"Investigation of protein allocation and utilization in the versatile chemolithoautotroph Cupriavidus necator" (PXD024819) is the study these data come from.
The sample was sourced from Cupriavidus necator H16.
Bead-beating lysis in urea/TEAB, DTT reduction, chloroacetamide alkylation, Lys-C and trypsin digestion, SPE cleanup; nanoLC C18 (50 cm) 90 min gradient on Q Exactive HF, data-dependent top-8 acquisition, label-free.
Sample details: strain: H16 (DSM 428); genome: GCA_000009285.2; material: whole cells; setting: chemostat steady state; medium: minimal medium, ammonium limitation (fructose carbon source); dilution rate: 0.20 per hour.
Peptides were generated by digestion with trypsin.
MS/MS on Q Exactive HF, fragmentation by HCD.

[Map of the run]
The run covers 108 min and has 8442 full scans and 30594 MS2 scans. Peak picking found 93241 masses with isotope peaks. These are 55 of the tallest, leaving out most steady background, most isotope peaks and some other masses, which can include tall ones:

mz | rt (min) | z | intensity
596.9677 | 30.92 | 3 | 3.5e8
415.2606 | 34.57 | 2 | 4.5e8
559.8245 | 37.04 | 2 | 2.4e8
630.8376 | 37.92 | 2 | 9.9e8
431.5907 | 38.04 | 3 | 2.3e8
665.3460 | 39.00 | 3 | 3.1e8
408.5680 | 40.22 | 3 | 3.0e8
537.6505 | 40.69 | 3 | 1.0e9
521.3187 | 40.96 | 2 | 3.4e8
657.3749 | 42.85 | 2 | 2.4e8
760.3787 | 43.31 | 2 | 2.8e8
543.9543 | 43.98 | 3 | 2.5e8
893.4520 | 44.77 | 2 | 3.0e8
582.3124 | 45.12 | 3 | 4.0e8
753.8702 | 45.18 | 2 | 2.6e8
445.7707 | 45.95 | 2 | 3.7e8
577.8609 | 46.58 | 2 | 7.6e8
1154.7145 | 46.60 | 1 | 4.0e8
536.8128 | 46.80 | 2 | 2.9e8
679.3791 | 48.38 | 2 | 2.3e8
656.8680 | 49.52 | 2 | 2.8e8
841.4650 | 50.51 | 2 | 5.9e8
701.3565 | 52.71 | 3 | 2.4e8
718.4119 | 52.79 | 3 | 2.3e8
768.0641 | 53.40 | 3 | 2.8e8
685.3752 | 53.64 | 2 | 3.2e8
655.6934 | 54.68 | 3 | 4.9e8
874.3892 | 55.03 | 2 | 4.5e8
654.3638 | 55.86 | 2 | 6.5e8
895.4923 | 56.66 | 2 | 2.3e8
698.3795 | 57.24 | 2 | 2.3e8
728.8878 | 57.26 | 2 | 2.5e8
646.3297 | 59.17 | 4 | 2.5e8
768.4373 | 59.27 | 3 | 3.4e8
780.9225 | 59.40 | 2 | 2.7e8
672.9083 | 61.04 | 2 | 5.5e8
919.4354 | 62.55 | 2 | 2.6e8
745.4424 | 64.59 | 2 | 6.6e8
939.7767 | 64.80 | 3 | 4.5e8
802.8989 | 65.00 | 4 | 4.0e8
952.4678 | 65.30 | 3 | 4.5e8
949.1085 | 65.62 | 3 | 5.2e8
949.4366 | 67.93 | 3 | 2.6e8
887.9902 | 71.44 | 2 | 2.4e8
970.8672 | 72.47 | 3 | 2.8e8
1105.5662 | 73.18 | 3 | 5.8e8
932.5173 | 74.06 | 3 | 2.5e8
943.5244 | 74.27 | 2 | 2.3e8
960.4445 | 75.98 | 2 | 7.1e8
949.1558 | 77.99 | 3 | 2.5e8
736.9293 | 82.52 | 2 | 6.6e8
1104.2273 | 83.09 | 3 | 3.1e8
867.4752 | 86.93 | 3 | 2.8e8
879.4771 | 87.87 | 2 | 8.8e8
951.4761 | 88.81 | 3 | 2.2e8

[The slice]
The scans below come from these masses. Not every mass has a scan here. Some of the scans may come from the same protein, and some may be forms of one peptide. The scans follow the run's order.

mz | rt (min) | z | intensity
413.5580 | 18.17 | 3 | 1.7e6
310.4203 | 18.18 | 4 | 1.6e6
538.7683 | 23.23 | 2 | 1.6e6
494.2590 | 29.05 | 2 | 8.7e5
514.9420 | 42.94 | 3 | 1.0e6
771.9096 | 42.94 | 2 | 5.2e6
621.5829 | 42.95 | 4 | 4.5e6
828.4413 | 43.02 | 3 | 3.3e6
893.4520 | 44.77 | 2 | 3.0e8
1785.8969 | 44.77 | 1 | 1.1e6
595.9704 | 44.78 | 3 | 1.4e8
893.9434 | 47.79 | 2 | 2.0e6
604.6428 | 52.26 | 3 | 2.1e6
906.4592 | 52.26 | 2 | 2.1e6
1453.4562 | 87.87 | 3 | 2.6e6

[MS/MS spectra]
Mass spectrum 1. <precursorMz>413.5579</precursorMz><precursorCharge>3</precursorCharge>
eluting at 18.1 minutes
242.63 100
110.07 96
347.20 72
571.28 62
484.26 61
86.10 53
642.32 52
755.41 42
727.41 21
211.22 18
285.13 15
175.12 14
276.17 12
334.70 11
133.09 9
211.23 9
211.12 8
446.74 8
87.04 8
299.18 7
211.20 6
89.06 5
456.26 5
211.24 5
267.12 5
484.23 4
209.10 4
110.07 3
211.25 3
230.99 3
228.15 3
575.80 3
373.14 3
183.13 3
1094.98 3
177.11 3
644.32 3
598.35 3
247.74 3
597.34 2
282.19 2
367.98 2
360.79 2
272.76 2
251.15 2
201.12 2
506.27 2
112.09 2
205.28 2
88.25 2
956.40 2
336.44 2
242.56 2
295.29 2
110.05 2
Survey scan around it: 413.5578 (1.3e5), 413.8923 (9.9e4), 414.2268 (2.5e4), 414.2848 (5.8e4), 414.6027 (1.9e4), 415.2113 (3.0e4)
Annotated peaks: 86.10 (immonium L/I), 110.07 (immonium H), 112.09 (immonium R-NH3), 175.12 (y(1)), 209.10 (internal HA), 211.12 (b(2)-NH3), 228.15 (b(2)), 242.63 (y(4)++), 251.15 (internal LH), 276.17 (y(2)), 299.18 (y(5)++), 334.70 (y(6)++), 347.20 (y(3)), 446.74 (b(8)++), 456.26 (b(4)), 484.26 (y(4)), 506.27 (y(9)++), 571.28 (b(5)), 575.80 (y(10)-NH3++), 597.34 (y(5)), 642.32 (b(6)), 727.41 (a(7)), 755.41 (b(7))
Peptide matches: {"ARVEDALHATR": "99%"}
Source protein: Chaperonin GroEL (groEL, Q0KDR7)

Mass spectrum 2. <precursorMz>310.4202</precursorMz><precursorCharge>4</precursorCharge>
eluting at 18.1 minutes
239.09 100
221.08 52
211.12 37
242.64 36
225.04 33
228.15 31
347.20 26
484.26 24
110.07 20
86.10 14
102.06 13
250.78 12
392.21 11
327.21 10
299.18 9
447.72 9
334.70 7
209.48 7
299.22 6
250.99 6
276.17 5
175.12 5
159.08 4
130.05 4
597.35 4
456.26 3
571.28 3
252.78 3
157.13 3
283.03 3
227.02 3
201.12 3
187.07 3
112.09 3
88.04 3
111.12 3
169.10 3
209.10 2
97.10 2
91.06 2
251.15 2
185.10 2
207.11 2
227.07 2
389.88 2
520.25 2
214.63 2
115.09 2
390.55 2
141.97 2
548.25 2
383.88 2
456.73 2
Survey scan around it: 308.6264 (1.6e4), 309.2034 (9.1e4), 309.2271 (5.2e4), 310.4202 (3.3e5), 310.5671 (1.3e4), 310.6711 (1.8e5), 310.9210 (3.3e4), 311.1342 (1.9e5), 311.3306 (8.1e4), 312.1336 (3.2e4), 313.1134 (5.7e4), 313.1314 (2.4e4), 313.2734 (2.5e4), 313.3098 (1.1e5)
The same neutral mass as scan 1, at another charge and at about the same time. Recurring here: scan 1's y(1), y(2), y(3), y(4), y(4)++, y(5), y(5)++ and y(6)++.
Annotated peaks: 86.10 (immonium L/I), 88.04 (immonium D), 102.06 (immonium E), 110.07 (immonium H), 112.09 (immonium R-NH3), 159.08 (internal DA-CO), 175.12 (y(1)), 187.07 (internal DA), 209.10 (internal HA), 211.12 (b(2)-NH3), 228.15 (b(2)), 242.64 (y(4)++), 251.15 (internal LH), 276.17 (y(2)), 299.18 (y(5)++), 299.22 (a(3)), 327.21 (b(3)), 334.70 (y(6)++), 347.20 (y(3)), 389.88 (y(10)+++), 392.21 (y(7)++), 447.72 (y(8)-H2O++), 456.26 (b(4)), 456.73 (y(8)++), 484.26 (y(4)), 571.28 (b(5)), 597.35 (y(5))
Peptide matches: {"ARVEDALHATR": "99%"}
Source protein: Chaperonin GroEL (groEL, Q0KDR7)

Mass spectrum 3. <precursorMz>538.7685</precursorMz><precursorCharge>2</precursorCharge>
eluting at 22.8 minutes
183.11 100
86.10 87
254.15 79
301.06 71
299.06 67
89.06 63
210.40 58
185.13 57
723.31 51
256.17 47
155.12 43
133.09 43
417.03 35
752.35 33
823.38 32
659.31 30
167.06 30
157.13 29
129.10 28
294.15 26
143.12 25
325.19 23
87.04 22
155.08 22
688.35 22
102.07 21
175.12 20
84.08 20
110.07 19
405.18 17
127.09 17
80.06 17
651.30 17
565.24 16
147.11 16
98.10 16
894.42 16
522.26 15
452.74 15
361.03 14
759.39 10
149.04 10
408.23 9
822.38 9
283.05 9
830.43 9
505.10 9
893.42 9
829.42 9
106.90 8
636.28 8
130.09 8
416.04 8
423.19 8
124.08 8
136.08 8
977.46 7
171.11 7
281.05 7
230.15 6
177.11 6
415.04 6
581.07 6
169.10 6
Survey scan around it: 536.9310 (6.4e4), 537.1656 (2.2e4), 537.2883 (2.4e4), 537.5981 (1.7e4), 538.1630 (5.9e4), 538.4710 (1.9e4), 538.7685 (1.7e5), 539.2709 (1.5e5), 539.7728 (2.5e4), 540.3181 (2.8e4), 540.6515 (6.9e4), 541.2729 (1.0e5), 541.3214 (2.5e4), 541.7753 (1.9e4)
Annotated peaks: 84.08 (immonium K-NH3), 98.10 (a(1)), 129.10 (y(1)-H2O), 130.09 (y(1)-NH3), 147.11 (y(1)), 155.12 (a(2)), 183.11 (b(2)), 230.15 (y(2)-CH4SO), 254.15 (b(3)), 294.15 (y(2)), 325.19 (b(4)), 405.18 (y(3)-H2O), 408.23 (b(5)-H2O), 423.19 (y(3)), 522.26 (y(4)), 651.30 (y(5)), 688.35 (y(6)-CH4SO), 752.35 (y(6)), 759.39 (y(7)-CH4SO), 823.38 (y(7)), 830.43 (y(8)-CH4SO), 894.42 (y(8))
Peptide matches: {"(+26)-VGAATEVEM(ox)K": "75%"}
Source protein: Chaperonin GroEL (groEL, Q0KDR7), if the peptide is right

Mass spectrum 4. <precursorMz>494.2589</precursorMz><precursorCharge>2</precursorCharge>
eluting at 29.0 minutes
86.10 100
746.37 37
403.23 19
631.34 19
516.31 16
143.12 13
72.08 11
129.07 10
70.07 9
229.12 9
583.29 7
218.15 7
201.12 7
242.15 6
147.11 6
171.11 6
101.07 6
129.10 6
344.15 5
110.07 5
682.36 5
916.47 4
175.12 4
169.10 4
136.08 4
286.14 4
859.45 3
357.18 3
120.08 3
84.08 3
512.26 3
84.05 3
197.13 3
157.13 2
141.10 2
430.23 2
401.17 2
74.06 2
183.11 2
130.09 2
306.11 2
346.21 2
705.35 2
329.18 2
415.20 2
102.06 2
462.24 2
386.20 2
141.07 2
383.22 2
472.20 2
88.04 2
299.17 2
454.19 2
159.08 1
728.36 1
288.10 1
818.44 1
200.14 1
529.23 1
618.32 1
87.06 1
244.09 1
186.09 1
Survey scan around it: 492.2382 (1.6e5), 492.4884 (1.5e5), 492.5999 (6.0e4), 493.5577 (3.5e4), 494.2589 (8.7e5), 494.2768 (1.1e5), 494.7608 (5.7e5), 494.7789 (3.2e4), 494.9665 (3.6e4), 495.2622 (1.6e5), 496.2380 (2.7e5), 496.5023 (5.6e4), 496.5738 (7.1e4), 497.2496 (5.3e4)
Annotated peaks: 84.05 (immonium Q-NH3), 84.08 (immonium K-NH3), 86.10 (immonium L/I), 88.04 (immonium D), 101.07 (a(2)), 129.07 (b(2)), 129.10 (y(1)-H2O), 130.09 (y(1)-NH3), 143.12 (internal GL-CO), 147.11 (y(1)), 171.11 (internal GL), 186.09 (internal GQ), 200.14 (y(2)-H2O), 201.12 (y(2)-NH3), 218.15 (y(2)), 229.12 (internal LN(deam)), 242.15 (b(3)), 286.14 (internal GLN(deam)), 299.17 (internal LGQ), 329.18 (y(3)-NH3), 344.15 (internal LN(deam)D), 346.21 (y(3)), 357.18 (b(4)), 386.20 (y(4)-NH3), 401.17 (internal GLN(deam)D), 403.23 (y(4)), 430.23 (y(8)++), 454.19 (b(5)-H2O), 472.20 (b(5)), 516.31 (y(5)), 631.34 (y(6)), 728.36 (y(7)-H2O), 746.37 (y(7)), 859.45 (y(8)), 916.47 (y(9))
Peptide matches: {"AGLN(deam)DLGQAK": "99%"}
Source protein: Chaperonin GroEL (groEL, Q0KDR7)

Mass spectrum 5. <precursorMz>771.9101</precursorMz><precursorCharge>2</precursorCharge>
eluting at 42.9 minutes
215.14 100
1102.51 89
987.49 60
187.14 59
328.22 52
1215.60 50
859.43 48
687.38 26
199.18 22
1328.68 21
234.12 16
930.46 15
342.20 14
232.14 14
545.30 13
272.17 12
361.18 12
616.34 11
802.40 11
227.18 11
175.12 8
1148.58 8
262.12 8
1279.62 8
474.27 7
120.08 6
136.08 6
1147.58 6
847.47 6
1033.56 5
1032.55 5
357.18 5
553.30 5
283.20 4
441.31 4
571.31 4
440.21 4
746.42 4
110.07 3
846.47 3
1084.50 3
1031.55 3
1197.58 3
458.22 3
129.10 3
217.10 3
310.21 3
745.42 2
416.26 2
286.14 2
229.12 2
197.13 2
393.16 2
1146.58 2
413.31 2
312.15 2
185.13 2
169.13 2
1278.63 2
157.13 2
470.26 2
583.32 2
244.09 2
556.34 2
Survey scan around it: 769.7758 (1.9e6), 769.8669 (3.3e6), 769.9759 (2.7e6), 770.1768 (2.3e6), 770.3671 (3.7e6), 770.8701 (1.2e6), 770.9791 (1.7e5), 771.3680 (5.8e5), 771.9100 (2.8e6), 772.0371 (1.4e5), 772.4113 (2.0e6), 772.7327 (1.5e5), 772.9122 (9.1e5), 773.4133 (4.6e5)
Annotated peaks: 157.13 (internal AI-CO), 175.12 (y(1)), 185.13 (internal AI), 187.14 (a(2)), 197.13 (b(2)-H2O), 199.18 (internal II-CO), 215.14 (b(2)), 227.18 (internal II), 229.12 (internal ID), 232.14 (y(2)), 244.09 (internal DGA), 286.14 (internal IDG), 310.21 (b(3)-H2O), 328.22 (b(3)), 342.20 (internal IID), 357.18 (internal IDGA), 361.18 (y(3)), 413.31 (a(4)), 441.31 (b(4)), 474.27 (y(4)), 545.30 (y(5)), 556.34 (b(5)), 616.34 (y(6)), 687.38 (y(7)), 802.40 (y(8)), 859.43 (y(9)), 930.46 (y(10)), 987.49 (y(11)), 1084.50 (y(12)-H2O), 1102.51 (y(12)), 1197.58 (y(13)-H2O), 1215.60 (y(13)), 1328.68 (y(14))
Peptide matches: {"TIIIDGAGDAAAIEGR": "99%"}
Source protein: Chaperonin GroEL (groEL, Q0KDR7)

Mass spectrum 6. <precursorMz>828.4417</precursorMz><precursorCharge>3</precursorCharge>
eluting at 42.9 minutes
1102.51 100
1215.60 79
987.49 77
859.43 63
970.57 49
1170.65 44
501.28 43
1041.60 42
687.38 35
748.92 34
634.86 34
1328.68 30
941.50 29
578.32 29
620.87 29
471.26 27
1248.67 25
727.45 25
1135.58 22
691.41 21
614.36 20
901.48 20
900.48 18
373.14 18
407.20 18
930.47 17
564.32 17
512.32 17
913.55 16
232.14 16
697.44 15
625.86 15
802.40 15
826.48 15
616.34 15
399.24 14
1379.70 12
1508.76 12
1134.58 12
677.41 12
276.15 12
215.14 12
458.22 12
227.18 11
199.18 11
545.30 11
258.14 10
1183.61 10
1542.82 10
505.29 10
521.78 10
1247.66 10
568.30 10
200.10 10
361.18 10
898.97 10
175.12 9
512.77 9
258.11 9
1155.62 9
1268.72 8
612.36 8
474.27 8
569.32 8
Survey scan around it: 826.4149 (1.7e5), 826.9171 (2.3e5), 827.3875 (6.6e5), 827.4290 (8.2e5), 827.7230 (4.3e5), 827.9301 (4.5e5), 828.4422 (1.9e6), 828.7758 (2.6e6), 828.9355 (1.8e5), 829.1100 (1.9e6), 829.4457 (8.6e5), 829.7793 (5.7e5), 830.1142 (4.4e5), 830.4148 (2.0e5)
Against scan 5, this peptide measures about 940.50 Da heavier. Recurring here: that scan's y(7), y(8), y(9), y(10), y(11), y(12), y(13) and y(14). Shifted by that mass: that scan's b(3) to 1268.72 (b(11) here).
Annotated peaks: 175.12 (y(1)), 199.18 (internal II-CO), 215.14 (internal TI), 227.18 (internal II), 232.14 (y(2)), 258.11 (internal DAA), 258.14 (internal KE), 361.18 (y(3)), 399.24 (b(3)), 471.26 (b(8)++), 474.27 (y(4)), 512.32 (b(4)), 512.77 (b(9)-H2O++), 521.78 (b(9)++), 545.30 (y(5)), 569.32 (b(10)-H2O++), 578.32 (b(10)++), 616.34 (y(6)), 625.86 (b(11)-H2O++), 634.86 (b(11)++), 687.38 (y(7)), 691.41 (b(12)++), 697.44 (b(6)), 748.92 (b(13)++), 802.40 (y(8)), 826.48 (b(7)), 859.43 (y(9)), 898.97 (b(17)++), 930.47 (y(10)), 941.50 (b(8)), 987.49 (y(11)), 1102.51 (y(12)), 1215.60 (y(13)), 1268.72 (b(11)), 1328.68 (y(14)), 1542.82 (y(16))
Peptide matches: {"RIEIGKEN(deam)TIIIDGAGDAAAIEGR": "99%"}
Source protein: Chaperonin GroEL (groEL, Q0KDR7)

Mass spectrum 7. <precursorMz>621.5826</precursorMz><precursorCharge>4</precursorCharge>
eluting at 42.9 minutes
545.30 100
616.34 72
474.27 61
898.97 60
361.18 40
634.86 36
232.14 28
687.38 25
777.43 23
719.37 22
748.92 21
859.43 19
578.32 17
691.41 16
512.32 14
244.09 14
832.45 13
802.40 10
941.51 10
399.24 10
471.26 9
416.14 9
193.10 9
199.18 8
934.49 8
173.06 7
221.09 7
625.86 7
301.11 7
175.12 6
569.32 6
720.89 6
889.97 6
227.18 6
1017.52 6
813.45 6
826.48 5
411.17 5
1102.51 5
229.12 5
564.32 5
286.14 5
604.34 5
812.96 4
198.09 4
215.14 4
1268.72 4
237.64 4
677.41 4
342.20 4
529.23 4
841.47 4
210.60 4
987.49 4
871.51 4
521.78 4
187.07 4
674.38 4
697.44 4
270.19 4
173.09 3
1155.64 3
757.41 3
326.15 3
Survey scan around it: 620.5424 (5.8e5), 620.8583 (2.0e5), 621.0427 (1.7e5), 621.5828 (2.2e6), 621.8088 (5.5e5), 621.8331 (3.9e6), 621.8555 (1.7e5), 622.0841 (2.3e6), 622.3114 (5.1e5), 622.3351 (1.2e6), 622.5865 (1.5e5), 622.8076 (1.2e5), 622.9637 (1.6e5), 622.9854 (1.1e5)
The same neutral mass as scan 6, in a different charge state and at about the same time. The peaks in common include scan 6's y(4), y(5), y(6), y(7), y(8), y(9), y(11) and y(12).
Annotated peaks: 173.06 (internal DG), 175.12 (y(1)), 187.07 (internal DA), 199.18 (internal II-CO), 215.14 (internal TI), 227.18 (internal II), 229.12 (internal ID), 232.14 (y(2)), 237.64 (y(4)++), 244.09 (internal DGA), 270.19 (b(2)), 286.14 (internal IDG), 301.11 (internal DGAG), 342.20 (internal IID), 361.18 (y(3)), 399.24 (b(3)), 471.26 (b(8)++), 474.27 (y(4)), 512.32 (b(4)), 521.78 (b(9)++), 545.30 (y(5)), 569.32 (b(10)-H2O++), 578.32 (b(10)++), 616.34 (y(6)), 625.86 (b(11)-H2O++), 634.86 (b(11)++), 687.38 (y(7)), 691.41 (b(12)++), 697.44 (b(6)), 748.92 (b(13)++), 777.43 (b(14)++), 802.40 (y(8)), 812.96 (b(15)++), 813.45 (b(15)++ 13C), 826.48 (b(7)), 832.45 (b(16)-H2O++), 859.43 (y(9)), 889.97 (b(17)-H2O++), 898.97 (b(17)++), 934.49 (b(18)++), 941.51 (b(8)), 987.49 (y(11)), 1102.51 (y(12)), 1155.64 (b(10)), 1268.72 (b(11))
Peptide matches: {"RIEIGKEN(deam)TIIIDGAGDAAAIEGR": "99%"}
Source protein: Chaperonin GroEL (groEL, Q0KDR7)

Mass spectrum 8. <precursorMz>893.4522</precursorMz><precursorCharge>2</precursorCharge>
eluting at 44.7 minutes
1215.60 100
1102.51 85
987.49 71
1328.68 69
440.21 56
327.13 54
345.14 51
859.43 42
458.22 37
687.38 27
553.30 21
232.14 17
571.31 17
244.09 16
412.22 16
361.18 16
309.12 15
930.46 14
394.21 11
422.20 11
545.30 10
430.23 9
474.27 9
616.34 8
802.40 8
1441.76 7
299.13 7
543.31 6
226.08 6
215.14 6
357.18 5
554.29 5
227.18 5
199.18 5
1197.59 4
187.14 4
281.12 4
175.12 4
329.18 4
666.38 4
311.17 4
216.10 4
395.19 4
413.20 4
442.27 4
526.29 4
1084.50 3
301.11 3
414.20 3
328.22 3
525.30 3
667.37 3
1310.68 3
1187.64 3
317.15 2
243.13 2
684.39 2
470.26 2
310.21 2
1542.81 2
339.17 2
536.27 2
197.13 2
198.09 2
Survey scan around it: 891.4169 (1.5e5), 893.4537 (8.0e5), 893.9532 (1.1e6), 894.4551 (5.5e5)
Compared with scan 5, this peptide measures about 243.08 Da heavier. The peaks in common include scan 5's y(7), y(8), y(9), y(10), y(11), y(12), y(13) and y(14). Shifted by that mass: that scan's b(2) to 458.22 (b(4) here), b(3) to 571.31 (b(5) here), b(4) to 684.39 (b(6) here).
Annotated peaks: 175.12 (y(1)), 187.14 (internal TI-CO), 197.13 (internal TI-H2O), 199.18 (internal II-CO), 215.14 (internal TI), 216.10 (a(2)), 226.08 (b(2)-H2O), 227.18 (internal II), 232.14 (y(2)), 243.13 (internal IE), 244.09 (b(2)), 301.11 (internal DGAG), 310.21 (internal TII-H2O), 311.17 (internal NTI-H2O), 317.15 (a(3)), 327.13 (b(3)-H2O), 328.22 (internal TII), 329.18 (internal NTI), 345.14 (b(3)), 357.18 (internal IDGA), 361.18 (y(3)), 430.23 (a(4)), 440.21 (b(4)-H2O), 442.27 (internal NTII), 458.22 (b(4)), 474.27 (y(4)), 543.31 (a(5)), 545.30 (y(5)), 553.30 (b(5)-H2O), 571.31 (b(5)), 616.34 (y(6)), 666.38 (b(6)-H2O), 667.37 (b(6)-NH3), 684.39 (b(6)), 687.38 (y(7)), 802.40 (y(8)), 859.43 (y(9)), 930.46 (y(10)), 987.49 (y(11)), 1084.50 (y(12)-H2O), 1102.51 (y(12)), 1197.59 (y(13)-H2O), 1215.60 (y(13)), 1310.68 (y(14)-H2O), 1328.68 (y(14)), 1441.76 (y(15)), 1542.81 (y(16))
Peptide matches: {"ENTIIIDGAGDAAAIEGR": "99%"}
Source protein: Chaperonin GroEL (groEL, Q0KDR7)

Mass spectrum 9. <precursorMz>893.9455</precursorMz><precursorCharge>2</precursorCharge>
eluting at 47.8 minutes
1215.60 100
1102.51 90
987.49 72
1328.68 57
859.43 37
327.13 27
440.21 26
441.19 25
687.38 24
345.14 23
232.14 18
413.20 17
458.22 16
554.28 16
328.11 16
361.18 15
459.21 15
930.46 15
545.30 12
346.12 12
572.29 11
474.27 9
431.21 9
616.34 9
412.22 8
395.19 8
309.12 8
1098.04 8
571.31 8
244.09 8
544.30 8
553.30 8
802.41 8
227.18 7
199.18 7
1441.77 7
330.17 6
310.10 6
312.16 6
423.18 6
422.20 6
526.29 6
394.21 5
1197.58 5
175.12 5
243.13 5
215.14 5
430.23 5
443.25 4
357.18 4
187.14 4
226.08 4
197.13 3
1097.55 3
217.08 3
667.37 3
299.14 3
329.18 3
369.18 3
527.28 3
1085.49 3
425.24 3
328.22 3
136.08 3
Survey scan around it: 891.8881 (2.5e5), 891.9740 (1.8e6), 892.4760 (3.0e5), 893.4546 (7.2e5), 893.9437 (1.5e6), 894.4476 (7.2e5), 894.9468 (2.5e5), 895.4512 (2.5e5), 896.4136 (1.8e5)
Annotated peaks: 175.12 (y(1)), 187.14 (internal TI-CO), 197.13 (internal TI-H2O), 199.18 (internal II-CO), 215.14 (internal TI), 226.08 (b(2)-H2O), 227.18 (internal II), 232.14 (y(2)), 243.13 (internal IE), 244.09 (b(2)), 327.13 (b(3)-H2O), 328.11 (b(3)-NH3), 328.22 (internal TII), 329.18 (internal NTI), 345.14 (b(3)), 357.18 (internal IDGA), 361.18 (y(3)), 430.23 (a(4)), 440.21 (b(4)-H2O), 441.19 (b(4)-NH3), 458.22 (b(4)), 474.27 (y(4)), 545.30 (y(5)), 553.30 (b(5)-H2O), 554.28 (b(5)-NH3), 571.31 (b(5)), 616.34 (y(6)), 667.37 (b(6)-NH3), 687.38 (y(7)), 802.41 (y(8)), 859.43 (y(9)), 930.46 (y(10)), 987.49 (y(11)), 1085.49 (y(12)-NH3), 1102.51 (y(12)), 1197.58 (y(13)-H2O), 1215.60 (y(13)), 1328.68 (y(14)), 1441.77 (y(15))
Peptide matches: {"ENTIIIDGAGDAAAIEGR picked at isotope +1": "85%"}
Source protein: Chaperonin GroEL (groEL, Q0KDR7)

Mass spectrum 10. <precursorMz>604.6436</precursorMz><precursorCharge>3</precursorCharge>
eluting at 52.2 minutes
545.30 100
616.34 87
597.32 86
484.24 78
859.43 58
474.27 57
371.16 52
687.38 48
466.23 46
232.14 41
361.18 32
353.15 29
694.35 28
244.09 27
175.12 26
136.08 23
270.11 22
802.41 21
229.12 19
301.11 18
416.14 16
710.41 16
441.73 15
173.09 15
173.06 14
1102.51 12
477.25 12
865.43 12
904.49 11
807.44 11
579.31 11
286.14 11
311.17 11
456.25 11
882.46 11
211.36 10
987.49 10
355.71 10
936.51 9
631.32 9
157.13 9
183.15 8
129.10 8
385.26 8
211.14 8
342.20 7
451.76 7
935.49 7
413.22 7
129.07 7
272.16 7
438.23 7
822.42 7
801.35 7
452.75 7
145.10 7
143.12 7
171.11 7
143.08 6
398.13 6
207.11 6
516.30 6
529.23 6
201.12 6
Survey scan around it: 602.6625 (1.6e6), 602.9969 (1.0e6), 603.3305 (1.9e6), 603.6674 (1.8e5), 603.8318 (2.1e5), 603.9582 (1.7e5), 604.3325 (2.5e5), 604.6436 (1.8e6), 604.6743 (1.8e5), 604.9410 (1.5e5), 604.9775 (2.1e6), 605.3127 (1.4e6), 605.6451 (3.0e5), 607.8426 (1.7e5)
Relative to scan 8, this peptide measures about 26.02 Da heavier. Shared peaks include that scan's y(4), y(5), y(6), y(7), y(8), y(9), y(11) and y(12). Shifted by that mass: scan 8's b(2) to 270.11, b(3) to 371.16, b(4) to 484.24, b(5) to 597.32, b(6) to 710.41.
Annotated peaks: 129.07 (internal GA), 143.08 (internal AA), 173.06 (internal DG), 175.12 (y(1)), 201.12 (internal ID-CO), 229.12 (internal ID), 232.14 (y(2)), 244.09 (internal DGA), 270.11 (b(2)), 286.14 (internal IDG), 301.11 (internal DGAG), 342.20 (internal IID), 353.15 (b(3)-H2O), 361.18 (y(3)), 371.16 (b(3)), 456.25 (a(4)), 466.23 (b(4)-H2O), 474.27 (y(4)), 484.24 (b(4)), 545.30 (y(5)), 579.31 (b(5)-H2O), 597.32 (b(5)), 616.34 (y(6)), 687.38 (y(7)), 710.41 (b(6)), 802.41 (y(8)), 859.43 (y(9)), 865.43 (b(8)-NH3), 882.46 (b(8)), 987.49 (y(11)), 1102.51 (y(12))
Peptide matches: {"(+26)-ENTIIIDGAGDAAAIEGR": "85%"}
Source protein: Chaperonin GroEL (groEL, Q0KDR7)

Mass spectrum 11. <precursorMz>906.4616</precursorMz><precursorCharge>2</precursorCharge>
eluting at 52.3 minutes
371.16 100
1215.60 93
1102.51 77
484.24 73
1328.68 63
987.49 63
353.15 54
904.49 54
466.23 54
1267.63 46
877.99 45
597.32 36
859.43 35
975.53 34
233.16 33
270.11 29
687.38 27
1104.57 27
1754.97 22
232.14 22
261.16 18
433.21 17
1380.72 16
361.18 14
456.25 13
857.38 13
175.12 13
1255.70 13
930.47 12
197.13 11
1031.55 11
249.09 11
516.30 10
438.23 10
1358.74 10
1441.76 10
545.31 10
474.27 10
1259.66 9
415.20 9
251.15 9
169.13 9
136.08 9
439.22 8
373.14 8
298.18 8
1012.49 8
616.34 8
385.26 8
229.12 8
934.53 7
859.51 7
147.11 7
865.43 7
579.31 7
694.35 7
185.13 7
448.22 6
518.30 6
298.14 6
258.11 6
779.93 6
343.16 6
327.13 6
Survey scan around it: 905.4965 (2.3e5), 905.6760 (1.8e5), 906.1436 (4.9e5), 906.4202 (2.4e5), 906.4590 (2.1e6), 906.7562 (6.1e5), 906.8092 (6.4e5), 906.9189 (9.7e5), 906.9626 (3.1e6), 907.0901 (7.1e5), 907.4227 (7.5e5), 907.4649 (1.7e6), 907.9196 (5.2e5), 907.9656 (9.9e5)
Same neutral mass as scan 10, in a different charge state and at about the same time. Shared peaks include that scan's y(3), y(4), y(5), y(6), y(7), y(9), y(11) and y(12).
Annotated peaks: 175.12 (y(1)), 185.13 (internal AI), 229.12 (internal ID), 232.14 (y(2)), 258.11 (internal DAA), 270.11 (b(2)), 343.16 (a(3)), 353.15 (b(3)-H2O), 361.18 (y(3)), 371.16 (b(3)), 456.25 (a(4)), 466.23 (b(4)-H2O), 474.27 (y(4)), 484.24 (b(4)), 545.31 (y(5)), 579.31 (b(5)-H2O), 597.32 (b(5)), 616.34 (y(6)), 687.38 (y(7)), 859.43 (y(9)), 865.43 (b(8)-NH3), 930.47 (y(10)), 987.49 (y(11)), 1102.51 (y(12)), 1215.60 (y(13)), 1328.68 (y(14)), 1441.76 (y(15))
Peptide matches: {"(+26)-ENTIIIDGAGDAAAIEGR": "90%"}
Source protein: Chaperonin GroEL (groEL, Q0KDR7)

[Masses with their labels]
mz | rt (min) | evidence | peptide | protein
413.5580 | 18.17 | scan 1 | ARVEDALHATR | groEL
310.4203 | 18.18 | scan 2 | ARVEDALHATR | groEL
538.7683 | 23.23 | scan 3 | (+26)-VGAATEVEM(ox)K (uncertain) | groEL, if the peptide is right
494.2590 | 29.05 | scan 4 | AGLN(deam)DLGQAK | groEL
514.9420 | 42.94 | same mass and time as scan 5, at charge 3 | TIIIDGAGDAAAIEGR | groEL
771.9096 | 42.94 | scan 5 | TIIIDGAGDAAAIEGR | groEL
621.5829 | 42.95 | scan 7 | RIEIGKEN(deam)TIIIDGAGDAAAIEGR | groEL
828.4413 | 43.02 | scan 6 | RIEIGKEN(deam)TIIIDGAGDAAAIEGR | groEL
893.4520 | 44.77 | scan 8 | ENTIIIDGAGDAAAIEGR | groEL
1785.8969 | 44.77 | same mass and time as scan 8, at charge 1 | ENTIIIDGAGDAAAIEGR | groEL
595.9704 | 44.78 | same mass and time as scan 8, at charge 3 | ENTIIIDGAGDAAAIEGR | groEL
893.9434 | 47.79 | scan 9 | ENTIIIDGAGDAAAIEGR picked at isotope +1 | groEL
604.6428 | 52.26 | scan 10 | (+26)-ENTIIIDGAGDAAAIEGR | groEL
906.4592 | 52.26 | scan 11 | (+26)-ENTIIIDGAGDAAAIEGR | groEL
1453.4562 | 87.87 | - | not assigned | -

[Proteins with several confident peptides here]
- Scans 1, 2, 4, 5, 6, 7, 8, 9, 10 and 11: 5 peptides of Chaperonin GroEL (groEL, Q0KDR7). These scans cover residues 312-345 and 394-404 of its 547 residues. Scan 3 may belong here too.